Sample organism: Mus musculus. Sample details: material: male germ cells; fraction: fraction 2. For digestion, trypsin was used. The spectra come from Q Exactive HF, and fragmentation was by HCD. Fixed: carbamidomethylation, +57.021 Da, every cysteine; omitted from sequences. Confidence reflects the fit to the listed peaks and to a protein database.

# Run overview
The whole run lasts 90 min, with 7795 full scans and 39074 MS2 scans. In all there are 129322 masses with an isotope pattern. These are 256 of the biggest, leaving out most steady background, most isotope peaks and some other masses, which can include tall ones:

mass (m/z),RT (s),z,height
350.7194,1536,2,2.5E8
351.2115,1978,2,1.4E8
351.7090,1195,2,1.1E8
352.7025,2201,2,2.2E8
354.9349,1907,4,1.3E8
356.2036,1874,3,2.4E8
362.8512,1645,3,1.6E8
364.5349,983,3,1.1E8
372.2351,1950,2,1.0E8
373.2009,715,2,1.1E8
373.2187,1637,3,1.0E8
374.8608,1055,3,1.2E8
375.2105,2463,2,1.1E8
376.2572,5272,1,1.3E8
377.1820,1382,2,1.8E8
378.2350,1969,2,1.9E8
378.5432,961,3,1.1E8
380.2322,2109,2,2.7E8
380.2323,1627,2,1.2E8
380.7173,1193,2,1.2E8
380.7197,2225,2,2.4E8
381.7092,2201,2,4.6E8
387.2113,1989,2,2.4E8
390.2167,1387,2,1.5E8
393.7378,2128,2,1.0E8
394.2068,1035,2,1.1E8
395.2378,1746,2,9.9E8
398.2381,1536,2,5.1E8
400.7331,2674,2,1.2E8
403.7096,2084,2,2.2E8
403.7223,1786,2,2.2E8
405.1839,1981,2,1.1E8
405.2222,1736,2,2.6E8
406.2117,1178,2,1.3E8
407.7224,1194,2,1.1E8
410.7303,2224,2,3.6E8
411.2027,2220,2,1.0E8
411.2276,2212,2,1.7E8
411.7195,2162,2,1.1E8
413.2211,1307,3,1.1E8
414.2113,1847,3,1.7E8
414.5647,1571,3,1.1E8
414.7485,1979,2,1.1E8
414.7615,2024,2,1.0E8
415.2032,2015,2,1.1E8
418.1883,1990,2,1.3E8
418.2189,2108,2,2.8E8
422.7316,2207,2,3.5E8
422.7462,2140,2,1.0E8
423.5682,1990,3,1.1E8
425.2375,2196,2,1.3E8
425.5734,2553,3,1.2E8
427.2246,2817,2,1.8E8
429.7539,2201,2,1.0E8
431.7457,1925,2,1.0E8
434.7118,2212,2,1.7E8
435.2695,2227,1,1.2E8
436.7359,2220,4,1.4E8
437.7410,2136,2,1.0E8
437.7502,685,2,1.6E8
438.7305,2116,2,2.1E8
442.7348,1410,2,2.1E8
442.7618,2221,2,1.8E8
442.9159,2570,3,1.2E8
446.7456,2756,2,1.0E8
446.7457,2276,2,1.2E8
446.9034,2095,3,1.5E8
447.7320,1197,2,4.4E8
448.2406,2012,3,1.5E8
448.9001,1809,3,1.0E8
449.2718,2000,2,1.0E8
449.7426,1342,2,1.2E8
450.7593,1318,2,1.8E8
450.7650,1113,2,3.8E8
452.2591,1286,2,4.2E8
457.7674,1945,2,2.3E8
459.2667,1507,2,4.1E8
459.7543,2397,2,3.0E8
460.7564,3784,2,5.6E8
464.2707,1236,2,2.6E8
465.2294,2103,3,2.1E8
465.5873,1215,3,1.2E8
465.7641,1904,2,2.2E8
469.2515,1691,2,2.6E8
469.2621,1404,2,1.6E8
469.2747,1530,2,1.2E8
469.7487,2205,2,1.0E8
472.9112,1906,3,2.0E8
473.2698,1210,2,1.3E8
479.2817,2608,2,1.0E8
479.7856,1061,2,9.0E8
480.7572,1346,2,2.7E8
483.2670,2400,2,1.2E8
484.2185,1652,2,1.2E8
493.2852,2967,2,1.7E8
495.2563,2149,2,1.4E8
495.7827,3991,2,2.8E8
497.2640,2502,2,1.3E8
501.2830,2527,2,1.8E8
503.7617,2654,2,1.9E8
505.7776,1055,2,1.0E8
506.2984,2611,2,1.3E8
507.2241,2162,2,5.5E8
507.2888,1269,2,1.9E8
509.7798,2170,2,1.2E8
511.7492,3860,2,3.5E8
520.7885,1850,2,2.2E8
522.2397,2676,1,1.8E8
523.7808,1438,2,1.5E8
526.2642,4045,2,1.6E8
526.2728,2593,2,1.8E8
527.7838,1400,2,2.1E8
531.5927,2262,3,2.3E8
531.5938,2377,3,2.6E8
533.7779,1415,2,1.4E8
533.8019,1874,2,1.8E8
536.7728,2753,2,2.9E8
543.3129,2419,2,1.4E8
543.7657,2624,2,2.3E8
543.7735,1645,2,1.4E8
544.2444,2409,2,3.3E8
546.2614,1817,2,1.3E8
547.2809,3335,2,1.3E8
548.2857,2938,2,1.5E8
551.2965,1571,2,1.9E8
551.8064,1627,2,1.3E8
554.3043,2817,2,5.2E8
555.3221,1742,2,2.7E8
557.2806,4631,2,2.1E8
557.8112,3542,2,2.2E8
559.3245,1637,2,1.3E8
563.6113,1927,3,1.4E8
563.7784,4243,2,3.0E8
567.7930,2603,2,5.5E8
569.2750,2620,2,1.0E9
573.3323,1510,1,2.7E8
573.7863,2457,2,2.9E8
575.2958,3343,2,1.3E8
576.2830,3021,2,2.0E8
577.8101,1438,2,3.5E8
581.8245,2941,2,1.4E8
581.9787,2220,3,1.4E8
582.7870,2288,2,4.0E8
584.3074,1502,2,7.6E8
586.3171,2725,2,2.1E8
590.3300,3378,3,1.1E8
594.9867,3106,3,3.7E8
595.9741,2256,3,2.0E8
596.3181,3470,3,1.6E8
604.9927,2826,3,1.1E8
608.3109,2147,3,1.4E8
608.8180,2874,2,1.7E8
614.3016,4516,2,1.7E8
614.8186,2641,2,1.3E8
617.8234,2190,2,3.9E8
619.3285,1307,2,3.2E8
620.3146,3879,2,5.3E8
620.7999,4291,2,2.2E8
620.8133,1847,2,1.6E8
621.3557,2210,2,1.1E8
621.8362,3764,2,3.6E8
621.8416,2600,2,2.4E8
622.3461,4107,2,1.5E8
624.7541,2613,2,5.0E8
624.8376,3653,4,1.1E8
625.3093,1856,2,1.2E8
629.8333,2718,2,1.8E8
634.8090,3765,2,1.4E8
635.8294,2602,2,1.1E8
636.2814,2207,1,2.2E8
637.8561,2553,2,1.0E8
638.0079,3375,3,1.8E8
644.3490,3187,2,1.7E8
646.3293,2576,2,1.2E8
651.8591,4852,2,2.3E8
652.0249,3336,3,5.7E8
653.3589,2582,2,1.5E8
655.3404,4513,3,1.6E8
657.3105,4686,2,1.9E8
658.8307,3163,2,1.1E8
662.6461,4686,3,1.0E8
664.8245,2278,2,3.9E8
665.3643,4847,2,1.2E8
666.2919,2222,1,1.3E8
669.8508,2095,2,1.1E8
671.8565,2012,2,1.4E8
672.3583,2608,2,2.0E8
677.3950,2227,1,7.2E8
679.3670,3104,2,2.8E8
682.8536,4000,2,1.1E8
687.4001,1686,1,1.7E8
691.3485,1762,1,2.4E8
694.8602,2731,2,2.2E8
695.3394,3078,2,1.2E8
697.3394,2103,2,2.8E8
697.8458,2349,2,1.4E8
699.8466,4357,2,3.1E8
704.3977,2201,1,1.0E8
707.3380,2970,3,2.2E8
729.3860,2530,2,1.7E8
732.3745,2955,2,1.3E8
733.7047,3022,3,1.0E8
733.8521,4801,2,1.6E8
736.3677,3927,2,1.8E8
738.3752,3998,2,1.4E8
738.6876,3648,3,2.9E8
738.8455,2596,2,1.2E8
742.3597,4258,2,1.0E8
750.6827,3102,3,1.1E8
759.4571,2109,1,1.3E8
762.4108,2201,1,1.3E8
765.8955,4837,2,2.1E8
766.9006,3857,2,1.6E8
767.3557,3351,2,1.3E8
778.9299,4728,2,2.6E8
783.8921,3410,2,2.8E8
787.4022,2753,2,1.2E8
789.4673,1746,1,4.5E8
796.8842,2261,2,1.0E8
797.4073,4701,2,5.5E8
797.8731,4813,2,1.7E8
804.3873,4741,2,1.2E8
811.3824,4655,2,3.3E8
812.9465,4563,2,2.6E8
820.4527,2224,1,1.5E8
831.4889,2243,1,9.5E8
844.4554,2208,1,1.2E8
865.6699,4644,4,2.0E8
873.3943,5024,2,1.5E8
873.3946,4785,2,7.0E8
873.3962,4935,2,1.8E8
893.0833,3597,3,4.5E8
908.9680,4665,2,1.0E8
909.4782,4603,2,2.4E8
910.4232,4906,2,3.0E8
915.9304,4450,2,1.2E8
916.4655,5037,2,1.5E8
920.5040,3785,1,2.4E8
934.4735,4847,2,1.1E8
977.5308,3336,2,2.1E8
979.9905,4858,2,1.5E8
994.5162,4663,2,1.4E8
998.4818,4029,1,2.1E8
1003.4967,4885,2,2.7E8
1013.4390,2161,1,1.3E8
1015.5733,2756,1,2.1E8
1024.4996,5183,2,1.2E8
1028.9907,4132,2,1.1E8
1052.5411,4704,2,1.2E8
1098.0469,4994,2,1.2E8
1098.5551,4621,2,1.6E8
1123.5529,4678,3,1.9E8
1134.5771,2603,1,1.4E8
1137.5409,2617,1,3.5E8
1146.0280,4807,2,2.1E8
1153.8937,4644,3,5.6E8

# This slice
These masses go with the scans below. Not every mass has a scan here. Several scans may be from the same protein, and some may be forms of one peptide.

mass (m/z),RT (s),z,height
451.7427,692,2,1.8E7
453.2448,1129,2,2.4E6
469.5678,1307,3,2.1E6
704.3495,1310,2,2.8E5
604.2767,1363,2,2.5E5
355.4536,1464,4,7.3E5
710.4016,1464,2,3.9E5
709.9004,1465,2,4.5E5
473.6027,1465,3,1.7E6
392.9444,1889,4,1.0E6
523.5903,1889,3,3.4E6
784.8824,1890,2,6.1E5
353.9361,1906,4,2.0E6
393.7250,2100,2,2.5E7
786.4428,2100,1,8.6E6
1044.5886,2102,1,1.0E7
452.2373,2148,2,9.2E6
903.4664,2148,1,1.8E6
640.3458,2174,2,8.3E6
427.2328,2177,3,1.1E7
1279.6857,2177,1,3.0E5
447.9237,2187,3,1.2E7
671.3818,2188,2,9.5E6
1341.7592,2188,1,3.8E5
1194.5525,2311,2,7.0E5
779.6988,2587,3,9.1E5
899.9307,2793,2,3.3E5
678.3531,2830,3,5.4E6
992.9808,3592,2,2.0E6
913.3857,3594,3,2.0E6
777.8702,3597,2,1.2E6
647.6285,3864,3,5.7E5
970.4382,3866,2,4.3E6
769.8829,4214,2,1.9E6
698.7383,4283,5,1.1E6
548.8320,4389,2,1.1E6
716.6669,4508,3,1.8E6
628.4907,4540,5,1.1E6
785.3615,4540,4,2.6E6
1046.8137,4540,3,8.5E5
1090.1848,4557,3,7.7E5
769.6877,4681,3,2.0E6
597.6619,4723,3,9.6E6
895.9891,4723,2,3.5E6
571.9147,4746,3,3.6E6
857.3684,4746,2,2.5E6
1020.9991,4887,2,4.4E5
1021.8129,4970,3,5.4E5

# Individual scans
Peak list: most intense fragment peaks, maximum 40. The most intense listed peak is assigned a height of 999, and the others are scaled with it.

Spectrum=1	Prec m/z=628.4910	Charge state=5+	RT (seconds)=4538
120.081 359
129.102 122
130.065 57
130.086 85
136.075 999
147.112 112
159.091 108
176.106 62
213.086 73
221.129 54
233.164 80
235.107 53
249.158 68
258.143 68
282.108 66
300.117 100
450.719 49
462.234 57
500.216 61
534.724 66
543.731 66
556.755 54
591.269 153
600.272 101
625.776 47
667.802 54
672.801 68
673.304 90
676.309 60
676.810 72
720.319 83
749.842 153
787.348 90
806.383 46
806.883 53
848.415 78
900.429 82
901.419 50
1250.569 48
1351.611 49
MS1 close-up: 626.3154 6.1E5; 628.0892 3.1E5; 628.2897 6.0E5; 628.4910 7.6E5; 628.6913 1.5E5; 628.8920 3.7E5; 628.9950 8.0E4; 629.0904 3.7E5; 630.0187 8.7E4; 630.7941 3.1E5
Match: IPDSHHVNPDSYYLFTDTWKEEWEK picked at isotope +2
Est. probability: 99%
Other possibilities: n/a
Peak labels:
| m/z | ion |
|---|---|
| 120.081 | Imm-F |
| 129.102 | y1-18 |
| 130.086 | y1-17 |
| 136.075 | Imm-Y |
| 147.112 | y1 |
| 159.091 | Imm-W |
| 213.086 | internal PD |
| 258.143 | y2-18 |
| 282.108 | internal PDS-18 |
| 300.117 | internal PDS |
| 450.719 | b8^2 |
| 462.234 | y3 |
| 556.755 | b10^2 |
| 591.269 | y4 |
| 600.272 | b11^2 |
| 625.776 | y9^2 |
| 667.802 | y10-17^2 |
| 672.801 | b12-18^2 |
| 673.304 | b12-17^2 |
| 676.309 | y10^2 |
| 676.810 | y10^2 M+1 |
| 720.319 | y5 |
| 749.842 | y11^2 |
| 806.383 | y12^2 |
| 806.883 | y12^2 M+1 |
| 848.415 | y6 |
| 900.429 | b8 |
| 1250.569 | y9 |
| 1351.611 | y10 |

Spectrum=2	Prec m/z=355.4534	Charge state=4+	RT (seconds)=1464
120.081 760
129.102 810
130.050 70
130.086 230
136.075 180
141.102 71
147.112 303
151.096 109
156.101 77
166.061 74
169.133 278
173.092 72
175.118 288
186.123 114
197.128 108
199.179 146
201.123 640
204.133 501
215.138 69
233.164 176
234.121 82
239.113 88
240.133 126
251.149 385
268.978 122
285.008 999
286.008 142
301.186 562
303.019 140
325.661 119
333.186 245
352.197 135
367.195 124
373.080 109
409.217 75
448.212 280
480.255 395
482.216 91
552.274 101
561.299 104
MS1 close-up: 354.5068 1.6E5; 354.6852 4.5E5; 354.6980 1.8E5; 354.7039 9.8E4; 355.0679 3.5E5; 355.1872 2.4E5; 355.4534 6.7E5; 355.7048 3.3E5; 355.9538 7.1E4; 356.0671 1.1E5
Match: LHTAELEKPVPGK
Est. probability: 99%
Other possibilities: n/a
Peak labels:
| m/z | ion |
|---|---|
| 129.102 | y1-18 |
| 130.086 | y1-17 |
| 147.112 | y1 |
| 151.096 | y3^2 |
| 186.123 | y2-18 |
| 204.133 | y2 |
| 251.149 | b2 |
| 301.186 | y3 |
| 333.186 | b6^2 |
| 352.197 | b3 |
| 552.274 | b5 |

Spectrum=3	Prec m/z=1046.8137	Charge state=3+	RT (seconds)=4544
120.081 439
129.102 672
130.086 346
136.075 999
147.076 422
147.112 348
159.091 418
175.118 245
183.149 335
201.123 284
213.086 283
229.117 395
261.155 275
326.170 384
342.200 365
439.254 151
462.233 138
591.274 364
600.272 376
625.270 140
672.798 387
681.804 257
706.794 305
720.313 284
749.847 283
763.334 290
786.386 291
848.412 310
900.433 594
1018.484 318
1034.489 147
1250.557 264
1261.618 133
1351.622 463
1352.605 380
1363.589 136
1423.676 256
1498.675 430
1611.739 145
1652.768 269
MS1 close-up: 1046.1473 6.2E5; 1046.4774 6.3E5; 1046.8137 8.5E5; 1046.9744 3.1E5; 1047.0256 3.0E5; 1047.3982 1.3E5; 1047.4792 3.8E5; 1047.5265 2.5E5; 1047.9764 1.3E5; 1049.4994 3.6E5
Match: IPDSHHVNPDSYYLFTDTWKEEWEK picked at isotope +2
Est. probability: 98%
Other possibilities: n/a
Peak labels:
| m/z | ion |
|---|---|
| 120.081 | Imm-F |
| 129.102 | y1-18 |
| 130.086 | y1-17 |
| 136.075 | Imm-Y |
| 147.112 | y1 |
| 159.091 | Imm-W |
| 183.149 | a2 |
| 213.086 | internal PD |
| 326.170 | b3 |
| 462.233 | y3 |
| 591.274 | y4 |
| 600.272 | b11^2 |
| 672.798 | b12-18^2 |
| 681.804 | b12^2 |
| 720.313 | y5 |
| 749.847 | y11^2 |
| 763.334 | b13^2 |
| 786.386 | b7 |
| 848.412 | y6 |
| 900.433 | b8 |
| 1034.489 | y7 |
| 1250.557 | y9 |
| 1351.622 | y10 |
| 1498.675 | y11 |

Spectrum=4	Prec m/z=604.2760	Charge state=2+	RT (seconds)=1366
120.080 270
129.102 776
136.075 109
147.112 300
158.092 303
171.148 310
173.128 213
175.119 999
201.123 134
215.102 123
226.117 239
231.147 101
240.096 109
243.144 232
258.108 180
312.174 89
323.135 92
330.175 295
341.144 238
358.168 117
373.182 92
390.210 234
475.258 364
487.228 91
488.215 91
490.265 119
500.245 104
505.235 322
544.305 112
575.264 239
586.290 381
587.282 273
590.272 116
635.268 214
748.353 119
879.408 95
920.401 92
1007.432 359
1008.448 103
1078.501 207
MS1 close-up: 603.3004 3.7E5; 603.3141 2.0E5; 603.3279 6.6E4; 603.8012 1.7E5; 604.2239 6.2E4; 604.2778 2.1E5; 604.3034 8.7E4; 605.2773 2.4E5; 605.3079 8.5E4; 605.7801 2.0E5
Match: VTSGDLYCHR
Est. probability: 90%
Other possibilities: n/a
Peak labels:
| m/z | ion |
|---|---|
| 136.075 | Imm-Y |
| 158.092 | y1-17 |
| 173.128 | a2 |
| 175.119 | y1 |
| 201.123 | b2 |
| 312.174 | y2 |
| 635.268 | y4 |
| 748.353 | y5 |
| 920.401 | y7 |
| 1007.432 | y8 |

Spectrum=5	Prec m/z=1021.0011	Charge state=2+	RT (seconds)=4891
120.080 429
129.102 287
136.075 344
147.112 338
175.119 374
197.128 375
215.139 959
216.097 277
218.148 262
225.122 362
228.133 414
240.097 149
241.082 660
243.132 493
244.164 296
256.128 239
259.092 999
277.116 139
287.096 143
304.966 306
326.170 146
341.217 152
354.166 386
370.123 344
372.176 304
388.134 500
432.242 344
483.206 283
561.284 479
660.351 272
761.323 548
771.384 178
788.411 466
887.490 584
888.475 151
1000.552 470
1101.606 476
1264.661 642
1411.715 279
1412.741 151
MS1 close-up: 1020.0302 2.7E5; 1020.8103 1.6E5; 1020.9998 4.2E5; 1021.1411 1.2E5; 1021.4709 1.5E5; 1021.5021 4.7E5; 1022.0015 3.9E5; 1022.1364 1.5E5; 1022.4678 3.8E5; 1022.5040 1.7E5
Match: ELEEEFYTLVQVEDVAK
Est. probability: 99%
Other possibilities: n/a
Peak labels:
| m/z | ion |
|---|---|
| 120.080 | Imm-F |
| 129.102 | y1-18 |
| 136.075 | Imm-Y |
| 147.112 | y1 |
| 215.139 | a2 |
| 218.148 | y2 |
| 225.122 | b2-18 |
| 228.133 | internal VQ |
| 241.082 | internal EE-18 |
| 243.132 | b2 |
| 259.092 | internal EE |
| 277.116 | internal EF |
| 341.217 | internal LVQ |
| 354.166 | b3-18 |
| 370.123 | internal EEE-18 |
| 372.176 | b3 |
| 388.134 | internal EEE |
| 432.242 | y4 |
| 483.206 | b4-18 |
| 561.284 | y5 |
| 660.351 | y6 |
| 771.384 | y7-17 |
| 788.411 | y7 |
| 1000.552 | y9 |
| 1101.606 | y10 |
| 1264.661 | y11 |

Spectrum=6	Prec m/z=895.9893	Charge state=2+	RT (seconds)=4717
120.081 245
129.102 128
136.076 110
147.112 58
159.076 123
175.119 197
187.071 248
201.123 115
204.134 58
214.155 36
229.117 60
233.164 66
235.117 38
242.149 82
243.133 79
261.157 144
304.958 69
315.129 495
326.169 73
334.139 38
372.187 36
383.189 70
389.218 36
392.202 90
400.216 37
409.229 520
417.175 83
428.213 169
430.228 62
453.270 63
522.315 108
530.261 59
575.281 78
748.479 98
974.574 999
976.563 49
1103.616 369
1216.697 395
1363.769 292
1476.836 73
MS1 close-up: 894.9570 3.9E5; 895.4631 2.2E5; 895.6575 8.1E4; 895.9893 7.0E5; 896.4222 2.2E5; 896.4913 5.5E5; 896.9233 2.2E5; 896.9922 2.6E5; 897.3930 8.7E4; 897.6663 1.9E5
Match: GEQLFLEPELIIPHR
Est. probability: 99%
Other possibilities: n/a
Peak labels:
| m/z | ion |
|---|---|
| 120.081 | Imm-F |
| 159.076 | a2 |
| 175.119 | y1 |
| 187.071 | b2 |
| 214.155 | internal QL-28 |
| 233.164 | internal LF-28 |
| 235.117 | internal PH |
| 242.149 | internal QL |
| 243.133 | internal LE |
| 261.157 | internal LF |
| 315.129 | b3 |
| 389.218 | internal QLF |
| 392.202 | y3-17 |
| 400.216 | a4 |
| 409.229 | y3 |
| 428.213 | b4 |
| 453.270 | internal PELI |
| 522.315 | y4 |
| 575.281 | b5 |
| 748.479 | y6 |
| 974.574 | y8 |
| 1103.616 | y9 |
| 1216.697 | y10 |
| 1363.769 | y11 |

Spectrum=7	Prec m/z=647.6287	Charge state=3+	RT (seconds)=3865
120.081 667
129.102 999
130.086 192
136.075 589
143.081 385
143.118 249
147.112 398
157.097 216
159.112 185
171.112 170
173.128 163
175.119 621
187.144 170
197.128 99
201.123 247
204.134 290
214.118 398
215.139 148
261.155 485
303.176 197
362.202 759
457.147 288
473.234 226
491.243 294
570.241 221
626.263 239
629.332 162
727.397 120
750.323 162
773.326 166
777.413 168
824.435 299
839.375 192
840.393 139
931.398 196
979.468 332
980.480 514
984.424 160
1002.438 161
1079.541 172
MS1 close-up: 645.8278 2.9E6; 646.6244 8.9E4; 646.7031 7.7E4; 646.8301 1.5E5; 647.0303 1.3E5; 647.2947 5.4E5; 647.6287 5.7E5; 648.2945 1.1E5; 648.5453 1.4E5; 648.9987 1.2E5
Match: LPDEDPTAVAGTFSCTMK picked at isotope +1
Est. probability: 90%
Other possibilities: n/a
Peak labels:
| m/z | ion |
|---|---|
| 120.081 | Imm-F |
| 129.102 | y1-18 |
| 130.086 | y1-17 |
| 147.112 | y1 |
| 570.241 | b5 |
| 626.263 | y5 |
| 750.323 | b7-18 |
| 773.326 | y6 |
| 839.375 | b8 |
| 931.398 | y8 |
| 984.424 | y9-18 |
| 1002.438 | y9 |

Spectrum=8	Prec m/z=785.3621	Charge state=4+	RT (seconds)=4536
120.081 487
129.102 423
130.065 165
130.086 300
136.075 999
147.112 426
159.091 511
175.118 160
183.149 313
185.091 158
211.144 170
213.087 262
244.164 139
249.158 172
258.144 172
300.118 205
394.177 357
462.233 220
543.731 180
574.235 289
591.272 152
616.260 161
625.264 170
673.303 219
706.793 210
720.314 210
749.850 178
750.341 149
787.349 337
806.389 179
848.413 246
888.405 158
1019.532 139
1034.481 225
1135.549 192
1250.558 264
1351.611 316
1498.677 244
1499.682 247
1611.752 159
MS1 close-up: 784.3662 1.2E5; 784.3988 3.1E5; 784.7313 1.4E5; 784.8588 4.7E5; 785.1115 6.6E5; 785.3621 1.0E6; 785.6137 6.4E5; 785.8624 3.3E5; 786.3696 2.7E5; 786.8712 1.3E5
Match: IPDSHHVNPDSYYLFTDTWKEEWEK picked at isotope +2
Est. probability: 98%
Other possibilities: n/a
Peak labels:
| m/z | ion |
|---|---|
| 120.081 | Imm-F |
| 129.102 | y1-18 |
| 130.086 | y1-17 |
| 136.075 | Imm-Y |
| 147.112 | y1 |
| 159.091 | Imm-W |
| 183.149 | a2 |
| 185.091 | internal PD-28 |
| 211.144 | b2 |
| 213.087 | internal PD |
| 258.144 | y2-18 |
| 300.118 | internal PDS |
| 462.233 | y3 |
| 574.235 | internal PDSHH |
| 591.272 | y4 |
| 673.303 | b12-17^2 |
| 720.314 | y5 |
| 749.850 | y11^2 |
| 806.389 | y12^2 |
| 848.413 | y6 |
| 1034.481 | y7 |
| 1135.549 | y8 |
| 1250.558 | y9 |
| 1351.611 | y10 |
| 1498.677 | y11 |
| 1499.682 | y11 M+1 |
| 1611.752 | y12 |

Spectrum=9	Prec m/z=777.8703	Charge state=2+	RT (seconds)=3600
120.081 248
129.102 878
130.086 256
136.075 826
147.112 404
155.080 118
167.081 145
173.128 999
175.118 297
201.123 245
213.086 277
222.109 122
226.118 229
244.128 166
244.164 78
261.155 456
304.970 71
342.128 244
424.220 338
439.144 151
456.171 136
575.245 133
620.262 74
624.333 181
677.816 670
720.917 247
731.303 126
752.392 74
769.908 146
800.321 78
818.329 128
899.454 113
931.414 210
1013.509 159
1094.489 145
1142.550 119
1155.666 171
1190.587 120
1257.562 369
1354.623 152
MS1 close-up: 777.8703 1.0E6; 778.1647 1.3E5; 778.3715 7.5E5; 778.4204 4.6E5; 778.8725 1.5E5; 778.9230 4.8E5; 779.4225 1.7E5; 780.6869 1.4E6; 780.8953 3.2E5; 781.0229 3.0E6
Match: SLPN(+0.98)ENFQSLYNK
Est. probability: 99%
Other possibilities: n/a
Peak labels:
| m/z | ion |
|---|---|
| 120.081 | Imm-F |
| 129.102 | y1-18 |
| 130.086 | y1-17 |
| 136.075 | Imm-Y |
| 147.112 | y1 |
| 173.128 | a2 |
| 201.123 | b2 |
| 213.086 | internal PN(+0.98) |
| 244.128 | y2-17 |
| 261.155 | y2 |
| 342.128 | internal PN(+0.98)E |
| 424.220 | y3 |
| 456.171 | internal PN(+0.98)EN |
| 624.333 | y5 |
| 677.816 | y11^2 |
| 752.392 | y6 |
| 899.454 | y7 |
| 931.414 | b8 |
| 1013.509 | y8 |
| 1142.550 | y9 |
| 1257.562 | y10 |
| 1354.623 | y11 |

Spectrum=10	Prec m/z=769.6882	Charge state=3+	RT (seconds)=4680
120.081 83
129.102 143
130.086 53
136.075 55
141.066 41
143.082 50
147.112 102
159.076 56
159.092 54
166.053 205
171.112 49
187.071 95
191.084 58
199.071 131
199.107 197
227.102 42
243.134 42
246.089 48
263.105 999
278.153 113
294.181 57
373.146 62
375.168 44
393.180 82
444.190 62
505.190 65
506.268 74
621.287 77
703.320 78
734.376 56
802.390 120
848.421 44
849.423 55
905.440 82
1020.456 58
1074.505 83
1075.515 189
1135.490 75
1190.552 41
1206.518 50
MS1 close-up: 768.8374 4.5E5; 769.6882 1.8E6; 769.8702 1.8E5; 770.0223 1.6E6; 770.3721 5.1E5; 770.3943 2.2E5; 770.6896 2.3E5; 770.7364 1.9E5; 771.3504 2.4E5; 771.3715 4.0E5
Match: MKDWAAVLGEADDGNLDLDMK
Est. probability: 99%
Other possibilities: n/a
Peak labels:
| m/z | ion |
|---|---|
| 129.102 | y1-18 |
| 130.086 | y1-17 |
| 147.112 | y1 |
| 159.092 | Imm-W |
| 278.153 | y2 |
| 375.168 | b3 |
| 393.180 | y3 |
| 444.190 | internal DWAA |
| 506.268 | y4 |
| 621.287 | y5 |
| 703.320 | b6 |
| 734.376 | y6 |
| 802.390 | b7 |
| 848.421 | y7 |
| 905.440 | y8 |
| 1020.456 | y9 |
| 1135.490 | y10 |
| 1206.518 | y11 |

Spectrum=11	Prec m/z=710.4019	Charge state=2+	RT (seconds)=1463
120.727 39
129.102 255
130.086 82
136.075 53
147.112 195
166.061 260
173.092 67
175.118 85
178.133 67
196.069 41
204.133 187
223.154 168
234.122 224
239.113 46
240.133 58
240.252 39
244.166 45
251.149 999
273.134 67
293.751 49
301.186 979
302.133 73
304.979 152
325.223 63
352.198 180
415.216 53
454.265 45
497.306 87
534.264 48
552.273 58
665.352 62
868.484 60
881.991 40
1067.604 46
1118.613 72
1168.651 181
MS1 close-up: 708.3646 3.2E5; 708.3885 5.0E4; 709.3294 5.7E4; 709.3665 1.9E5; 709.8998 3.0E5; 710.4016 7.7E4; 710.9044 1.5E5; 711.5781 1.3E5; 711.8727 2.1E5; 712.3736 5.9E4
Match: LHTAELEKPVPGK picked at isotope +1
Est. probability: 99%
Other possibilities: n/a
Peak labels:
| m/z | ion |
|---|---|
| 129.102 | y1-18 |
| 130.086 | y1-17 |
| 147.112 | y1 |
| 173.092 | internal TA |
| 204.133 | y2 |
| 223.154 | a2 |
| 239.113 | internal HT |
| 251.149 | b2 |
| 301.186 | y3 |
| 302.133 | internal TAE |
| 325.223 | internal KPV |
| 352.198 | b3 |
| 415.216 | internal TAEL |
| 454.265 | internal EKPV |
| 497.306 | y5 |
| 534.264 | b5-18 |
| 552.273 | b5 |
| 665.352 | b6 |
| 1067.604 | y10 |
| 1118.613 | b10 |
| 1168.651 | y11 |

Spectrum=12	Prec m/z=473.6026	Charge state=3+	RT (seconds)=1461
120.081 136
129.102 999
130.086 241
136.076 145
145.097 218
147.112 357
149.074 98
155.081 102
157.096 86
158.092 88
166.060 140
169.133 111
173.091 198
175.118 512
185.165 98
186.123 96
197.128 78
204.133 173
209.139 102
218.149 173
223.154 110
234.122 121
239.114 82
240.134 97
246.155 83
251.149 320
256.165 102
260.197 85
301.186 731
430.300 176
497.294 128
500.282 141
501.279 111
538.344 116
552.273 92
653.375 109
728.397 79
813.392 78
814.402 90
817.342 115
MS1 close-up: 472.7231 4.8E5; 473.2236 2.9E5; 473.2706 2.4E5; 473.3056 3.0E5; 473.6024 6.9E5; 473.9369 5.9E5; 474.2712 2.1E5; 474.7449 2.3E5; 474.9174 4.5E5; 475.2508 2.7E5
The same neutral mass as scan 2, in a different charge state and at about the same time. Shared peaks include that scan's b2, b5, y1, y2 and y3.
Match: LHTAELEKPVPGK
Est. probability: 99%
Other possibilities: n/a
Peak labels:
| m/z | ion |
|---|---|
| 129.102 | y1-18 |
| 130.086 | y1-17 |
| 147.112 | y1 |
| 186.123 | y2-18 |
| 204.133 | y2 |
| 223.154 | a2 |
| 251.149 | b2 |
| 301.186 | y3 |
| 552.273 | b5 |

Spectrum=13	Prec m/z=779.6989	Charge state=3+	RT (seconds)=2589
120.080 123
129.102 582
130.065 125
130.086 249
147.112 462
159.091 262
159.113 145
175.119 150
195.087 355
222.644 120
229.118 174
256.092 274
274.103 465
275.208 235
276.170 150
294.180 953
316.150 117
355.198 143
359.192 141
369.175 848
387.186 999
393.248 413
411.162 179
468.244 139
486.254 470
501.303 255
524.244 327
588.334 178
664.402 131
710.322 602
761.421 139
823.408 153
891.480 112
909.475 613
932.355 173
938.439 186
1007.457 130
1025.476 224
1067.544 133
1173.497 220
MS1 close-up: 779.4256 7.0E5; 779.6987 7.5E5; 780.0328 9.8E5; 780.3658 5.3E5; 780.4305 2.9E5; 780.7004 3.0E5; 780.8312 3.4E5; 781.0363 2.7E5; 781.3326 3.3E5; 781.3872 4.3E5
Match: HGTDLWIDSMNSAPSHSPEKK
Est. probability: 99%
Other possibilities: n/a
Peak labels:
| m/z | ion |
|---|---|
| 129.102 | y1-18 |
| 130.086 | y1-17 |
| 147.112 | y1 |
| 159.091 | Imm-W |
| 195.087 | b2 |
| 256.092 | internal GTD-18 |
| 274.103 | internal GTD |
| 275.208 | y2 |
| 316.150 | internal IDS |
| 355.198 | internal PEK |
| 387.186 | internal GTDL |
| 411.162 | b4 |
| 501.303 | y4 |
| 524.244 | b5 |
| 588.334 | y5 |
| 710.322 | b6 |
| 823.408 | b7 |
| 891.480 | y8-18 |
| 909.475 | y8 |
| 938.439 | b8 |
| 1007.457 | b9-18 |
| 1025.476 | b9 |
| 1067.544 | y10 |

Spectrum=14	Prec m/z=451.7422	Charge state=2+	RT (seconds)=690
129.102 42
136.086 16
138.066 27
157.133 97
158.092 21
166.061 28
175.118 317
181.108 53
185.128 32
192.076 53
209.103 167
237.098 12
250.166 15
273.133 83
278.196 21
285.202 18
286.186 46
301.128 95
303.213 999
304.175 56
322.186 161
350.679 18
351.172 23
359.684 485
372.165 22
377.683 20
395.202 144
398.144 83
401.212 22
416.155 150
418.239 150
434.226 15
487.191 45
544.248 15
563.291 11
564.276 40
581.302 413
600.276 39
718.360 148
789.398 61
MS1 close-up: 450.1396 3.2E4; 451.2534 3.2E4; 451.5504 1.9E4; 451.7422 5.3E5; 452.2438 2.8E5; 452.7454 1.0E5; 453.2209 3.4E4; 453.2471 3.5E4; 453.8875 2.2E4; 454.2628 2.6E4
Match: HAYDKLR
Est. probability: 80%
Other possibilities: HAYDLKR - 10%
Peak labels for the leading candidate:
| m/z | ion |
|---|---|
| 158.092 | y1-17 |
| 175.118 | y1 |
| 181.108 | a2 |
| 209.103 | b2 |
| 372.165 | b3 |
| 487.191 | b4 |

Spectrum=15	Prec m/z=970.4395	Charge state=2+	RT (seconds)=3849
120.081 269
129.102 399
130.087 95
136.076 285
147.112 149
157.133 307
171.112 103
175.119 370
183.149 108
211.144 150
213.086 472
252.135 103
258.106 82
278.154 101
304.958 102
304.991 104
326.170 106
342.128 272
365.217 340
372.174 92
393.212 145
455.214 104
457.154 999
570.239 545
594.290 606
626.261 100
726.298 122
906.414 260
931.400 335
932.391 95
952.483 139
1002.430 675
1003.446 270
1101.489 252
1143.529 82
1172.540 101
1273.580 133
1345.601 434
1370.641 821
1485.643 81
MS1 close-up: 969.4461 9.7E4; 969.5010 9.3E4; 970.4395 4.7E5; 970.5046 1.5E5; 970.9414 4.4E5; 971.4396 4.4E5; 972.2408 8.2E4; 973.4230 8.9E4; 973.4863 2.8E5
Match: LPDEDPTAVAGTFSCTMK
Est. probability: 99%
Other possibilities: n/a
Peak labels:
| m/z | ion |
|---|---|
| 120.081 | Imm-F |
| 129.102 | y1-18 |
| 130.087 | y1-17 |
| 147.112 | y1 |
| 171.112 | internal AV |
| 183.149 | a2 |
| 211.144 | b2 |
| 213.086 | internal PD |
| 278.154 | y2 |
| 326.170 | b3 |
| 342.128 | internal PDE |
| 455.214 | b4 |
| 457.154 | internal PDED |
| 570.239 | b5 |
| 626.261 | y5 |
| 931.400 | y8 |
| 1002.430 | y9 |
| 1101.489 | y10 |
| 1172.540 | y11 |
| 1273.580 | y12 |
| 1370.641 | y13 |

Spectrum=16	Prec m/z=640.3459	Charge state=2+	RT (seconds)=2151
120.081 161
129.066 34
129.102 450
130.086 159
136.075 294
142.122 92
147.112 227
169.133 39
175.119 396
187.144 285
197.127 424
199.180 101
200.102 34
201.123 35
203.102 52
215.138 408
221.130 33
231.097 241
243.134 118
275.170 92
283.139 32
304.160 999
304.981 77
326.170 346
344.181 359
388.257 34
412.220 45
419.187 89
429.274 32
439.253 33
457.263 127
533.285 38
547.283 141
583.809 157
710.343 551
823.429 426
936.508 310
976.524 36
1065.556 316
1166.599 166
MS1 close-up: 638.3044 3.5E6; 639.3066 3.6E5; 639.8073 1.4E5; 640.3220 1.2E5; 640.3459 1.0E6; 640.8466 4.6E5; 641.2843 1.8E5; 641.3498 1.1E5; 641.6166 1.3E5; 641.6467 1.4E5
Match: ITELLYKDER
Est. probability: 99%
Other possibilities: n/a
Peak labels:
| m/z | ion |
|---|---|
| 136.075 | Imm-Y |
| 175.119 | y1 |
| 187.144 | a2 |
| 197.127 | b2-18 |
| 203.102 | internal TE-28 |
| 215.138 | b2 |
| 231.097 | internal TE |
| 243.134 | internal EL |
| 304.160 | y2 |
| 326.170 | b3-18 |
| 344.181 | b3 |
| 412.220 | y6^2 |
| 419.187 | y3 |
| 439.253 | b4-18 |
| 457.263 | b4 |
| 533.285 | y8^2 |
| 547.283 | y4 |
| 583.809 | y9^2 |
| 710.343 | y5 |
| 823.429 | y6 |
| 936.508 | y7 |
| 976.524 | b8 |
| 1065.556 | y8 |
| 1166.599 | y9 |

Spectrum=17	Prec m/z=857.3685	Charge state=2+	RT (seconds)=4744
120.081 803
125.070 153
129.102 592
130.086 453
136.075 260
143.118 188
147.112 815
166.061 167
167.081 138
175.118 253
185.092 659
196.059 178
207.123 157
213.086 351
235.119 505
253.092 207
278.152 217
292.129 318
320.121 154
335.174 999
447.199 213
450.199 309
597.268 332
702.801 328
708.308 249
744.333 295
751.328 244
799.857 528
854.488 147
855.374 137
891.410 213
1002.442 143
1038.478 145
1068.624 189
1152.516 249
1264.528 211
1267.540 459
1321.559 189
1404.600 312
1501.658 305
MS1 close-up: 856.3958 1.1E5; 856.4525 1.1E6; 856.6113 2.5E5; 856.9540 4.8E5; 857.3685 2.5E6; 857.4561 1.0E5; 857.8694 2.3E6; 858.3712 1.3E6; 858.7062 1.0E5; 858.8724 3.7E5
Match: DPPHN(+0.98)NFFFFDGMK
Est. probability: 95%
Other possibilities: n/a
Peak labels:
| m/z | ion |
|---|---|
| 120.081 | Imm-F |
| 129.102 | y1-18 |
| 130.086 | y1-17 |
| 147.112 | y1 |
| 185.092 | a2 |
| 207.123 | internal PH-28 |
| 213.086 | b2 |
| 235.119 | internal PH |
| 253.092 | internal HN(+0.98) |
| 278.152 | y2 |
| 292.129 | b3-18 |
| 320.121 | internal FDG |
| 335.174 | y3 |
| 447.199 | b4 |
| 450.199 | y4 |
| 597.268 | y5 |
| 702.801 | y11^2 |
| 708.308 | internal PPHN(+0.98)NF |
| 744.333 | y6 |
| 751.328 | y12^2 |
| 799.857 | y13^2 |
| 891.410 | y7 |
| 1038.478 | y8 |
| 1152.516 | y9 |
| 1264.528 | b10 |
| 1267.540 | y10 |
| 1404.600 | y11 |
| 1501.658 | y12 |

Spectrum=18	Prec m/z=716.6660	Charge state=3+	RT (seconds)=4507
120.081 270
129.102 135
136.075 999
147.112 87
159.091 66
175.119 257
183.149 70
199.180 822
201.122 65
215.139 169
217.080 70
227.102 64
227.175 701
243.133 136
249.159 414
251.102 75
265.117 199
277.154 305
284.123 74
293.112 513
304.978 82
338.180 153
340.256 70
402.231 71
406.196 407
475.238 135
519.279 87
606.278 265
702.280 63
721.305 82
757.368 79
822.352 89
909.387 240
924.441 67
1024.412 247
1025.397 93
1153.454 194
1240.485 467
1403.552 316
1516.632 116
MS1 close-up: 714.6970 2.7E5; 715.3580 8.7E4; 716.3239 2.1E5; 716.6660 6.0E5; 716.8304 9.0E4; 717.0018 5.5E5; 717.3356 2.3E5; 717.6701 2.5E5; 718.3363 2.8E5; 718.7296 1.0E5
Match: ILIYELYSEDSTDMHYR
Est. probability: 99%
Other possibilities: n/a
Peak labels:
| m/z | ion |
|---|---|
| 136.075 | Imm-Y |
| 175.119 | y1 |
| 199.180 | a2 |
| 215.139 | internal EL-28 |
| 217.080 | internal SE |
| 227.175 | b2 |
| 243.133 | internal EL |
| 249.159 | internal IY-28 |
| 251.102 | internal YS |
| 265.117 | internal YE-28 |
| 277.154 | internal IY |
| 293.112 | internal YE |
| 338.180 | y2 |
| 340.256 | b3 |
| 406.196 | internal IYE |
| 475.238 | y3 |
| 519.279 | internal LIYE |
| 606.278 | y4 |
| 702.280 | y11^2 |
| 721.305 | y5 |
| 822.352 | y6 |
| 909.387 | y7 |
| 1024.412 | y8 |
| 1153.454 | y9 |
| 1240.485 | y10 |
| 1403.552 | y11 |
| 1516.632 | y12 |

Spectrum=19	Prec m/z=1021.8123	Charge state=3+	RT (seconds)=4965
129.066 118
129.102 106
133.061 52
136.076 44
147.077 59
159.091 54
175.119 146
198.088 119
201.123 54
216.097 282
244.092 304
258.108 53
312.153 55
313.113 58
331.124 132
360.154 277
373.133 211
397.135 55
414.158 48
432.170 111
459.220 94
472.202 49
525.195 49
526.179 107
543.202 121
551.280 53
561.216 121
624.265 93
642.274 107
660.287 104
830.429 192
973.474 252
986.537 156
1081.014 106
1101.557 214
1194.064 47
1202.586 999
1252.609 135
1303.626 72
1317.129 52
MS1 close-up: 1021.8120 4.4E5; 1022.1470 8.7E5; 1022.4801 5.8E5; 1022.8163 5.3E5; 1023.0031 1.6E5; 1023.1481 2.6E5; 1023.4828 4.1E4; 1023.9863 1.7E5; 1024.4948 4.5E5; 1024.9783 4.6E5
Match: TSN(+0.98)QEVPFDVPELWFGDDRPSLSPSSR
Est. probability: 75%
Other possibilities: TSNQ(+0.98)EVPFDVPELWFGDDRPSLSPSSR - 5%
Peak labels for the leading candidate:
| m/z | ion |
|---|---|
| 159.091 | Imm-W |
| 175.119 | y1 |
| 201.123 | internal SL |
| 216.097 | internal N(+0.98)Q-28 |
| 244.092 | internal N(+0.98)Q |
| 258.108 | internal QE |
| 312.153 | internal DVP |
| 313.113 | internal SN(+0.98)Q-18 |
| 331.124 | internal SN(+0.98)Q |
| 360.154 | internal PFD |
| 373.133 | internal N(+0.98)QE |
| 414.158 | b4-18 |
| 432.170 | b4 |
| 459.220 | internal VPFD |
| 472.202 | internal N(+0.98)QEV |
| 543.202 | b5-18 |
| 551.280 | y10^2 |
| 561.216 | b5 |
| 642.274 | b6-18 |
| 660.287 | b6 |
| 830.429 | y8 |
| 973.474 | y17^2 |
| 986.537 | y9 |
| 1101.557 | y10 |
| 1194.064 | y21-17^2 |
| 1202.586 | y21^2 |

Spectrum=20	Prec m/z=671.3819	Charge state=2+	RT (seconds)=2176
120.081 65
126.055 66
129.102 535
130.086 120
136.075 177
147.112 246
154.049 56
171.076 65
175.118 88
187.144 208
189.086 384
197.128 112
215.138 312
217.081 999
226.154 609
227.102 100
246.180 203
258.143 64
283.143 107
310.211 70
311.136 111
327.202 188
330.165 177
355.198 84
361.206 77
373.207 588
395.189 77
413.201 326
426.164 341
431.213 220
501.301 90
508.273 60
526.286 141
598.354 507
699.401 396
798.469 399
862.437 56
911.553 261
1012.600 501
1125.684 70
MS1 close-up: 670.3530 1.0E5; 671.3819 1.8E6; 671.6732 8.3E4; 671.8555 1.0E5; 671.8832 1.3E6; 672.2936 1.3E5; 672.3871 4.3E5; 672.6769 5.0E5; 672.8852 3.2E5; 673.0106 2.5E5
Match: SEITLVTPKPEK
Est. probability: 99%
Other possibilities: n/a
Peak labels:
| m/z | ion |
|---|---|
| 129.102 | y1-18 |
| 130.086 | y1-17 |
| 147.112 | y1 |
| 187.144 | internal IT-28 |
| 189.086 | a2 |
| 197.128 | internal IT-18 |
| 215.138 | internal IT |
| 217.081 | b2 |
| 226.154 | internal PK |
| 227.102 | internal PE |
| 258.143 | y2-18 |
| 327.202 | internal TPK |
| 330.165 | b3 |
| 355.198 | y3-18 |
| 373.207 | y3 |
| 413.201 | b4-18 |
| 431.213 | b4 |
| 501.301 | y4 |
| 526.286 | b5-18 |
| 598.354 | y5 |
| 699.401 | y6 |
| 798.469 | y7 |
| 911.553 | y8 |
| 1012.600 | y9 |
| 1125.684 | y10 |

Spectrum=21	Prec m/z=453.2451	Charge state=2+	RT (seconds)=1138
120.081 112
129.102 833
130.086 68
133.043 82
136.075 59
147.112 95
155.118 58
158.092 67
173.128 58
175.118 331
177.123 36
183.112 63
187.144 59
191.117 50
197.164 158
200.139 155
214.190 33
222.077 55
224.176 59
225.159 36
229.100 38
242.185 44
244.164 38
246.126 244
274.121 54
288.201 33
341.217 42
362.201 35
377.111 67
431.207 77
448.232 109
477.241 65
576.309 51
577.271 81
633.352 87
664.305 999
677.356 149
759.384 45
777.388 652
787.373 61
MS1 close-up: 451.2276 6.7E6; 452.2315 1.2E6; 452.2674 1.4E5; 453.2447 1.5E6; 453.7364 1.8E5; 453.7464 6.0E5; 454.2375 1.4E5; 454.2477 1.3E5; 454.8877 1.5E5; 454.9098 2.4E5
Match: KLSECLR
Est. probability: 99%
Other possibilities: n/a
Peak labels:
| m/z | ion |
|---|---|
| 133.043 | Imm-C(cam) |
| 158.092 | y1-17 |
| 175.118 | y1 |
| 214.190 | a2 |
| 224.176 | b2-18 |
| 225.159 | b2-17 |
| 242.185 | b2 |
| 246.126 | internal CL-28 |
| 274.121 | internal CL |
| 288.201 | y2 |
| 377.111 | internal SEC |
| 431.207 | y3-17 |
| 448.232 | y3 |
| 577.271 | y4 |
| 664.305 | y5 |
| 759.384 | y6-18 |
| 777.388 | y6 |

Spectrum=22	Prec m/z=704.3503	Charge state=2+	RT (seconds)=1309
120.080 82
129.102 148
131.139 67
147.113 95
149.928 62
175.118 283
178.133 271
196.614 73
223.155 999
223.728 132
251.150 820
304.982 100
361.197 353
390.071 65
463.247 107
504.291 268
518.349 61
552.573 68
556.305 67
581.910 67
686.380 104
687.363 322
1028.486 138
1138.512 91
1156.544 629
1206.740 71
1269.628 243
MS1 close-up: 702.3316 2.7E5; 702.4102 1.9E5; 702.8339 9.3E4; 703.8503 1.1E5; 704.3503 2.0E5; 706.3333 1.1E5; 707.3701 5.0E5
Match: HLQENTQLHMR picked at isotope +1
Est. probability: 99%
Other possibilities: n/a
Peak labels:
| m/z | ion |
|---|---|
| 175.118 | y1 |
| 223.155 | a2 |
| 251.150 | b2 |
| 361.197 | b3-18 |
| 556.305 | y4 |
| 1028.486 | y8 |
| 1156.544 | y9 |
| 1269.628 | y10 |

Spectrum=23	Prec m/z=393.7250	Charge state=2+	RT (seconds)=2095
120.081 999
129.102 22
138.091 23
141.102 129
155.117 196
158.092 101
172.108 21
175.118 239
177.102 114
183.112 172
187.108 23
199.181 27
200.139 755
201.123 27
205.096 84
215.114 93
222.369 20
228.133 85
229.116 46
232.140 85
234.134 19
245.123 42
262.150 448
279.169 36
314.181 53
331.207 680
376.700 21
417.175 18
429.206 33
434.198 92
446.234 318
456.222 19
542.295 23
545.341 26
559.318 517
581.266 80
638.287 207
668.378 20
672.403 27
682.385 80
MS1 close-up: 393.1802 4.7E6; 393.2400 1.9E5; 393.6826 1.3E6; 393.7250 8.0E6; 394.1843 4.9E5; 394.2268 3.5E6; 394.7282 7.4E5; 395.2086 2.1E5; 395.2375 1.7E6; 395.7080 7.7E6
Match: NIIDVGR
Est. probability: 99%
Other possibilities: n/a
Peak labels:
| m/z | ion |
|---|---|
| 158.092 | y1-17 |
| 175.118 | y1 |
| 200.139 | a2 |
| 201.123 | internal ID-28 |
| 215.114 | y2-17 |
| 228.133 | b2 |
| 229.116 | internal ID |
| 232.140 | y2 |
| 314.181 | y3-17 |
| 331.207 | y3 |
| 429.206 | y4-17 |
| 446.234 | y4 |
| 542.295 | y5-17 |
| 559.318 | y5 |
| 672.403 | y6 |

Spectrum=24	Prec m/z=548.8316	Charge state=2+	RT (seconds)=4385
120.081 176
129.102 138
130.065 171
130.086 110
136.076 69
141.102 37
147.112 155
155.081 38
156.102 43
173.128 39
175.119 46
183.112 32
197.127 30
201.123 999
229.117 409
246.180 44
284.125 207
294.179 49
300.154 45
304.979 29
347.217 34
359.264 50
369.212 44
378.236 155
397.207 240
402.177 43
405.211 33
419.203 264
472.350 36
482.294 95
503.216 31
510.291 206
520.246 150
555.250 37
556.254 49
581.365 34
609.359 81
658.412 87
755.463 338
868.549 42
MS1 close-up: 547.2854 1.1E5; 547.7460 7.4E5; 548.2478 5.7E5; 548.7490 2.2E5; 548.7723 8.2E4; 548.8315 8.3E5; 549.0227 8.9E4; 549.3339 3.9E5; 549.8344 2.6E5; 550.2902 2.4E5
Match: DILPGELLVK
Est. probability: 99%
Other possibilities: n/a
Peak labels:
| m/z | ion |
|---|---|
| 129.102 | y1-18 |
| 130.086 | y1-17 |
| 147.112 | y1 |
| 155.081 | internal PG |
| 201.123 | a2 |
| 229.117 | b2 |
| 246.180 | y2 |
| 284.125 | internal PGE |
| 300.154 | internal GEL |
| 359.264 | y3 |
| 378.236 | y7^2 |
| 397.207 | internal LPGE |
| 472.350 | y4 |
| 510.291 | internal PGELL |
| 609.359 | internal PGELLV |
| 658.412 | y6 |
| 755.463 | y7 |
| 868.549 | y8 |

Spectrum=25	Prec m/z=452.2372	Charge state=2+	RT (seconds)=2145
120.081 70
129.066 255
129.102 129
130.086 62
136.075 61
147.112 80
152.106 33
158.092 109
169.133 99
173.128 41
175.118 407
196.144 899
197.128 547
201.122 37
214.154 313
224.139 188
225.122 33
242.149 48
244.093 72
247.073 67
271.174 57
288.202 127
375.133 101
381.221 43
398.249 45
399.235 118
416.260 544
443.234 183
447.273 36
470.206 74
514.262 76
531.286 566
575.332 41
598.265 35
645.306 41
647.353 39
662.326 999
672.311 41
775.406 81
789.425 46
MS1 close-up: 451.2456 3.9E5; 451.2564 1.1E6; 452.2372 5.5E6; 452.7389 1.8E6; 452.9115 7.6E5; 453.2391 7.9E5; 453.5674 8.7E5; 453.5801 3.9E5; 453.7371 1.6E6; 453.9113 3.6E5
Match: QIMDQLR
Est. probability: 99%
Other possibilities: n/a
Peak labels:
| m/z | ion |
|---|---|
| 158.092 | y1-17 |
| 175.118 | y1 |
| 214.154 | a2 |
| 224.139 | b2-18 |
| 225.122 | b2-17 |
| 242.149 | b2 |
| 244.093 | internal DQ |
| 247.073 | internal MD |
| 271.174 | y2-17 |
| 288.202 | y2 |
| 375.133 | internal MDQ |
| 398.249 | y3-18 |
| 399.235 | y3-17 |
| 416.260 | y3 |
| 443.234 | precursor-18^2 |
| 470.206 | b4-18 |
| 514.262 | y4-17 |
| 531.286 | y4 |
| 598.265 | b5-18 |
| 645.306 | y5-17 |
| 662.326 | y5 |
| 775.406 | y6 |

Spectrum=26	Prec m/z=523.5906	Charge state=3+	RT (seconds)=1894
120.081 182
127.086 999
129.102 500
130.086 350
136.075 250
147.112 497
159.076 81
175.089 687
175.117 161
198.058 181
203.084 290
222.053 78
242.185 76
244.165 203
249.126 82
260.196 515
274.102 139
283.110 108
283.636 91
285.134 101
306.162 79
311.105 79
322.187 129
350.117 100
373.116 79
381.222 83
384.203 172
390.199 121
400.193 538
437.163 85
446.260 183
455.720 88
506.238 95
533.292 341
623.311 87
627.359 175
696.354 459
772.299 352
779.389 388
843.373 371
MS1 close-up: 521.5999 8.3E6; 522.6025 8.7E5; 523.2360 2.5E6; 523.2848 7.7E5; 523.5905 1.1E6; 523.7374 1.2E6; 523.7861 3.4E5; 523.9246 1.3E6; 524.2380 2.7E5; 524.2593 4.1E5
Match: RENPCDAVVFHPK
Est. probability: 99%
Other possibilities: n/a
Peak labels:
| m/z | ion |
|---|---|
| 120.081 | Imm-F |
| 129.102 | y1-18 |
| 130.086 | y1-17 |
| 147.112 | y1 |
| 244.165 | y2 |
| 249.126 | b4^2 |
| 373.116 | internal PCD |
| 381.222 | y3 |
| 384.203 | internal VFH |
| 400.193 | b3 |
| 627.359 | y5 |
| 772.299 | b6 |

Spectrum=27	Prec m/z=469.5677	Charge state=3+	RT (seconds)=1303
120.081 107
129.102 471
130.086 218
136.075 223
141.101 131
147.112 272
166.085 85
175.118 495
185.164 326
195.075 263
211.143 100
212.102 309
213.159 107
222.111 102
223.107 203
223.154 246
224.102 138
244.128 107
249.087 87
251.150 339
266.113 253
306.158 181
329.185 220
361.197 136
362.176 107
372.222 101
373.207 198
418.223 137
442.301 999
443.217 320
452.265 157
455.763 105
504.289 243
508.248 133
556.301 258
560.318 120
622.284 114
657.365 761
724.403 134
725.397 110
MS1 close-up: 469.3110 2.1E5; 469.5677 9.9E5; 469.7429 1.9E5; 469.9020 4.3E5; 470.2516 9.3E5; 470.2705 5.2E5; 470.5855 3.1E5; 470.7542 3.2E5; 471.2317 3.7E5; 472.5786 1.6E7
Match: HLQENTQLHMR
Est. probability: 99%
Other possibilities: n/a
Peak labels:
| m/z | ion |
|---|---|
| 175.118 | y1 |
| 222.111 | y3^2 |
| 223.154 | a2 |
| 251.150 | b2 |
| 306.158 | y2 |
| 361.197 | b3-18 |
| 362.176 | b6^2 |
| 443.217 | y3 |
| 508.248 | b4 |
| 556.301 | y4 |

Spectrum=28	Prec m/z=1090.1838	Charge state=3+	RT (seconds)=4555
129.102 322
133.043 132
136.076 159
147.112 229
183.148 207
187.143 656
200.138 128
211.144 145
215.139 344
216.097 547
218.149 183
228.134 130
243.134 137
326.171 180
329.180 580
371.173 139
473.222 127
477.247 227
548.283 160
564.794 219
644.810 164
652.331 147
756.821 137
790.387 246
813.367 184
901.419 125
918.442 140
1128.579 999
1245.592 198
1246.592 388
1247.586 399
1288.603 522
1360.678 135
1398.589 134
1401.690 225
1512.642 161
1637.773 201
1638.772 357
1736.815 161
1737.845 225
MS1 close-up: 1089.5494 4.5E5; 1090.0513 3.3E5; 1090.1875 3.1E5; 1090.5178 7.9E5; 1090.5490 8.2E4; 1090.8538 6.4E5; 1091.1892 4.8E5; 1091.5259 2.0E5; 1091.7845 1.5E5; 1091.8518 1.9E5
Match: TIEEFYKGEDGENLEILCPLQNQACVAK
Est. probability: 99%
Other possibilities: n/a
Peak labels:
| m/z | ion |
|---|---|
| 129.102 | y1-18 |
| 133.043 | Imm-C(cam) |
| 136.076 | Imm-Y |
| 147.112 | y1 |
| 183.148 | internal PL-28 |
| 187.143 | a2 |
| 200.138 | y2-18 |
| 211.144 | internal PL |
| 215.139 | b2 |
| 218.149 | y2 |
| 228.134 | internal NL |
| 243.134 | internal IE |
| 326.171 | b3-18 |
| 371.173 | internal LCP |
| 473.222 | b4 |
| 477.247 | y4 |
| 548.283 | y5 |
| 564.794 | y10^2 |
| 644.810 | y11^2 |
| 756.821 | b13^2 |
| 790.387 | y7 |
| 813.367 | b14^2 |
| 901.419 | y8-17 |
| 918.442 | y8 |
| 1128.579 | y10 |
| 1288.603 | y11 |
| 1398.589 | b12 |
| 1401.690 | y12 |
| 1512.642 | b13 |

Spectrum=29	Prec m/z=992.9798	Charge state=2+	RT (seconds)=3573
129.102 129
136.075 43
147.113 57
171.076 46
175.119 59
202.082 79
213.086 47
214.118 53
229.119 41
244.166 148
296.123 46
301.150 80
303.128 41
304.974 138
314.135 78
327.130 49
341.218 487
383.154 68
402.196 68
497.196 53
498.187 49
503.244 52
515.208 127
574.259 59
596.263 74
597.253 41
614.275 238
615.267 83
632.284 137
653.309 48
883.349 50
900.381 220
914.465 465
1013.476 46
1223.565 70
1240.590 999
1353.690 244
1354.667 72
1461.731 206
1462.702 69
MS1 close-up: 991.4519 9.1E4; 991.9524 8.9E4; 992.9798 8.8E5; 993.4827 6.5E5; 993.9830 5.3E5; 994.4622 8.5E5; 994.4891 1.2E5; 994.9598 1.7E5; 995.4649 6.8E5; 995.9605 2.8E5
Match: ETTSNVLPNDPFNTNPPK
Est. probability: 90%
Other possibilities: n/a
Peak labels:
| m/z | ion |
|---|---|
| 129.102 | y1-18 |
| 147.113 | y1 |
| 202.082 | internal SN |
| 213.086 | b2-18 |
| 214.118 | internal NV |
| 244.166 | y2 |
| 301.150 | internal SNV |
| 303.128 | internal TSN |
| 314.135 | b3-18 |
| 327.130 | internal PND |
| 341.218 | y3 |
| 402.196 | internal TSNV |
| 515.208 | b5-18 |
| 574.259 | internal PFNTN |
| 614.275 | b6-18 |
| 615.267 | b6-17 |
| 632.284 | b6 |
| 914.465 | y8 |
| 1223.565 | y11-17 |
| 1240.590 | y11 |
| 1353.690 | y12 |

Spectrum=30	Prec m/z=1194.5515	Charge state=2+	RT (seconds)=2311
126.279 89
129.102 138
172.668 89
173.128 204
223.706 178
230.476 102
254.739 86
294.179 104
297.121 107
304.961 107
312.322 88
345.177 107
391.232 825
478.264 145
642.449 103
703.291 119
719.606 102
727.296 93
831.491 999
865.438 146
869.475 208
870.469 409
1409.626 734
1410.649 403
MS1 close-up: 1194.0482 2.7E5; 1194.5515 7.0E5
Match: SISGTSTSEKPNSMDTANTSPFK picked at isotope +1
Est. probability: 90%
Other possibilities: n/a
Peak labels:
| m/z | ion |
|---|---|
| 129.102 | y1-18 |
| 173.128 | a2 |
| 294.179 | y2 |
| 345.177 | b4 |
| 391.232 | y3 |
| 478.264 | y4 |
| 865.438 | y8 |
| 1409.626 | y13 |

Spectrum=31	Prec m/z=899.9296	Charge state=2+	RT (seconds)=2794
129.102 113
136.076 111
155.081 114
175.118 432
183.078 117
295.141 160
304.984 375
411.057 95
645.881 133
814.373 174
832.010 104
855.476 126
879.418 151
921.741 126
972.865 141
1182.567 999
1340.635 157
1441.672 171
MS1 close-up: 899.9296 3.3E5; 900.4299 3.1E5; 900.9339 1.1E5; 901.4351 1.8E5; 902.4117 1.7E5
Match: QASATSAPLASPSYYER
Est. probability: 90%
Other possibilities: n/a
Peak labels:
| m/z | ion |
|---|---|
| 136.076 | Imm-Y |
| 175.118 | y1 |
| 183.078 | b2-17 |
| 814.373 | y6 |
| 1182.567 | y10 |
| 1340.635 | y12 |
| 1441.672 | y13 |

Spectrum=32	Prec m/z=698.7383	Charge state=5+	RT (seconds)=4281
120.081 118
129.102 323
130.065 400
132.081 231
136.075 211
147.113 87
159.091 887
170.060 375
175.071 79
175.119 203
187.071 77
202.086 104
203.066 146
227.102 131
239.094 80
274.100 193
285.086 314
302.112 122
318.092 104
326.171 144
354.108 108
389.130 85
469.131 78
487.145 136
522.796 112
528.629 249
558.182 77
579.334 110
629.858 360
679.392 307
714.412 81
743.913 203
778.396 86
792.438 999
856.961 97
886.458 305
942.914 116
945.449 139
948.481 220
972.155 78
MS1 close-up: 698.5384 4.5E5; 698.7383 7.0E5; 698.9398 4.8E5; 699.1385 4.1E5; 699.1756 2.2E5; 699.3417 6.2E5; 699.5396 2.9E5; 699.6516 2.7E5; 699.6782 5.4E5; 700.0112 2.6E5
Match: WDSDAAWGMDRVEEKEPEVTISSIRPISER picked at isotope +1
Est. probability: 90%
Other possibilities: n/a
Peak labels:
| m/z | ion |
|---|---|
| 159.091 | Imm-W |
| 175.071 | internal SS |
| 175.119 | y1 |
| 187.071 | internal DA |
| 203.066 | internal DS |
| 227.102 | internal EP |
| 274.100 | internal SDA |
| 302.112 | b2 |
| 318.092 | internal DSD |
| 326.171 | internal PEV |
| 389.130 | internal DSDA |
| 522.796 | y9^2 |
| 528.629 | y14^3 |
| 579.334 | y10^2 |
| 629.858 | y11^2 |
| 679.392 | y12^2 |
| 743.913 | y13^2 |
| 792.438 | y14^2 |
| 856.961 | y15^2 |
| 886.458 | y23^3 |
| 948.481 | y24^3 |
| 972.155 | y25^3 |

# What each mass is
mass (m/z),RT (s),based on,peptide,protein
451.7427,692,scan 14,HAYDKLR (uncertain),"Ift122, if the peptide is right"
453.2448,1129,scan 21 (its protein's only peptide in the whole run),KLSECLR,Predicted gene 45808 (A0A1B0GSH8) (rests on one peptide)
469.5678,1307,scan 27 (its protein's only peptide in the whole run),HLQENTQLHMR,Traf6 (rests on one peptide)
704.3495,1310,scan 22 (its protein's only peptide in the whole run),HLQENTQLHMR picked at isotope +1,Traf6 (rests on one peptide)
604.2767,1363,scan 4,VTSGDLYCHR,Smyd4
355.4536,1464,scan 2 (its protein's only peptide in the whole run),LHTAELEKPVPGK,Pms2 (rests on one peptide)
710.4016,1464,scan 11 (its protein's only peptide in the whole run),LHTAELEKPVPGK picked at isotope +1,Pms2 (rests on one peptide)
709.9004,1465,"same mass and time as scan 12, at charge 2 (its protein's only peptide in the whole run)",LHTAELEKPVPGK,Pms2 (rests on one peptide)
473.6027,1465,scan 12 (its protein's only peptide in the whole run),LHTAELEKPVPGK,Pms2 (rests on one peptide)
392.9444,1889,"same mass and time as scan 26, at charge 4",RENPCDAVVFHPK,Hmbs
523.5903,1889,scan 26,RENPCDAVVFHPK,Hmbs
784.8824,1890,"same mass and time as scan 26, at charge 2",RENPCDAVVFHPK,Hmbs
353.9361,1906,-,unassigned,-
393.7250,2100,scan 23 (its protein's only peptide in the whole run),NIIDVGR,Mdp1 (rests on one peptide)
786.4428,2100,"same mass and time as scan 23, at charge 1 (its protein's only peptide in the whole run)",NIIDVGR,Mdp1 (rests on one peptide)
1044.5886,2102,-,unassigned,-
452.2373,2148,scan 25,QIMDQLR,Med30
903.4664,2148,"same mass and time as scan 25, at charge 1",QIMDQLR,Med30
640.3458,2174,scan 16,ITELLYKDER,Lrpprc
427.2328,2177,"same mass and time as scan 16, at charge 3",ITELLYKDER,Lrpprc
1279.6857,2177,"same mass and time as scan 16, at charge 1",ITELLYKDER,Lrpprc
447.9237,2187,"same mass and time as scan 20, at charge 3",SEITLVTPKPEK,Copg2
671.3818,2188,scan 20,SEITLVTPKPEK,Copg2
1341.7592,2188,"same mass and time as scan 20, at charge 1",SEITLVTPKPEK,Copg2
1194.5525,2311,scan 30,SISGTSTSEKPNSMDTANTSPFK picked at isotope +1,Rasal2
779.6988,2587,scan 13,HGTDLWIDSMNSAPSHSPEKK,Arfgap2
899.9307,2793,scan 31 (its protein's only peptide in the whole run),QASATSAPLASPSYYER,Kiz (rests on one peptide)
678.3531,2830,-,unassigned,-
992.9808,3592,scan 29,ETTSNVLPNDPFNTNPPK,Znf830
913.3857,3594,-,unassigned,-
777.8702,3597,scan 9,SLPN(+0.98)ENFQSLYNK,Rnf17
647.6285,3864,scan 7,LPDEDPTAVAGTFSCTMK picked at isotope +1,Copg2
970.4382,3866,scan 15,LPDEDPTAVAGTFSCTMK,Copg2
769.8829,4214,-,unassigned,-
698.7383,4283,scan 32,WDSDAAWGMDRVEEKEPEVTISSIRPISER picked at isotope +1,Arfgap2
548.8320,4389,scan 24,DILPGELLVK,Smyd4
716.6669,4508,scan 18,ILIYELYSEDSTDMHYR,Ift122
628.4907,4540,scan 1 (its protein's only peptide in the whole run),IPDSHHVNPDSYYLFTDTWKEEWEK picked at isotope +2,Jade3 (rests on one peptide)
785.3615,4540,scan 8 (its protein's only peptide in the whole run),IPDSHHVNPDSYYLFTDTWKEEWEK picked at isotope +2,Jade3 (rests on one peptide)
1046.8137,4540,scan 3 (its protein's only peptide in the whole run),IPDSHHVNPDSYYLFTDTWKEEWEK picked at isotope +2,Jade3 (rests on one peptide)
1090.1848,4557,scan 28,TIEEFYKGEDGENLEILCPLQNQACVAK,Rnf17
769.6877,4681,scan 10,MKDWAAVLGEADDGNLDLDMK,Mia2
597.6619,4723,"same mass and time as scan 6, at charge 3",GEQLFLEPELIIPHR,Smpd4
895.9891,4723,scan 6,GEQLFLEPELIIPHR,Smpd4
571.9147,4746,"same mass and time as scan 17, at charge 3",DPPHN(+0.98)NFFFFDGMK,Sae1
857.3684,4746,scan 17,DPPHN(+0.98)NFFFFDGMK,Sae1
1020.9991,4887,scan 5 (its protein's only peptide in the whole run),ELEEEFYTLVQVEDVAK,Jade3 (rests on one peptide)
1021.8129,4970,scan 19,TSN(+0.98)QEVPFDVPELWFGDDRPSLSPSSR (site uncertain),Lrpprc

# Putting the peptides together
- Scans 1, 3, 5 and 8: 2 peptides of Protein Jade-3 (Jade3, Q6IE82). These scans cover residues 54-78 and 402-418 of its 823 residues.
- Scans 4 and 24: 2 peptides of Protein-lysine N-methyltransferase SMYD4 (Smyd4, Q8BTK5). These scans cover residues 252-261 and 289-298 of its 799 residues.
- Scans 7, 15 and 20: 2 peptides of Coatomer subunit gamma-2 (Copg2, Q9QXK3). These scans cover residues 591-602 and 709-726 of its 871 residues.
- Scans 9 and 28: 2 peptides of RING finger protein 17 (Rnf17, Q99MV7). These scans cover residues 734-761 and 927-939 of its 1640 residues.
- Scans 13 and 32: 2 peptides of ADP-ribosylation factor GTPase-activating protein 2 (Arfgap2, Q99K28). These scans cover residues 129-149 and 372-401 of its 520 residues.
- Scans 16 and 19: 2 peptides of Leucine-rich PPR motif-containing protein, mitochondrial (Lrpprc, Q6PB66). These scans cover residues 559-568 and 1001-1027 of its 1392 residues.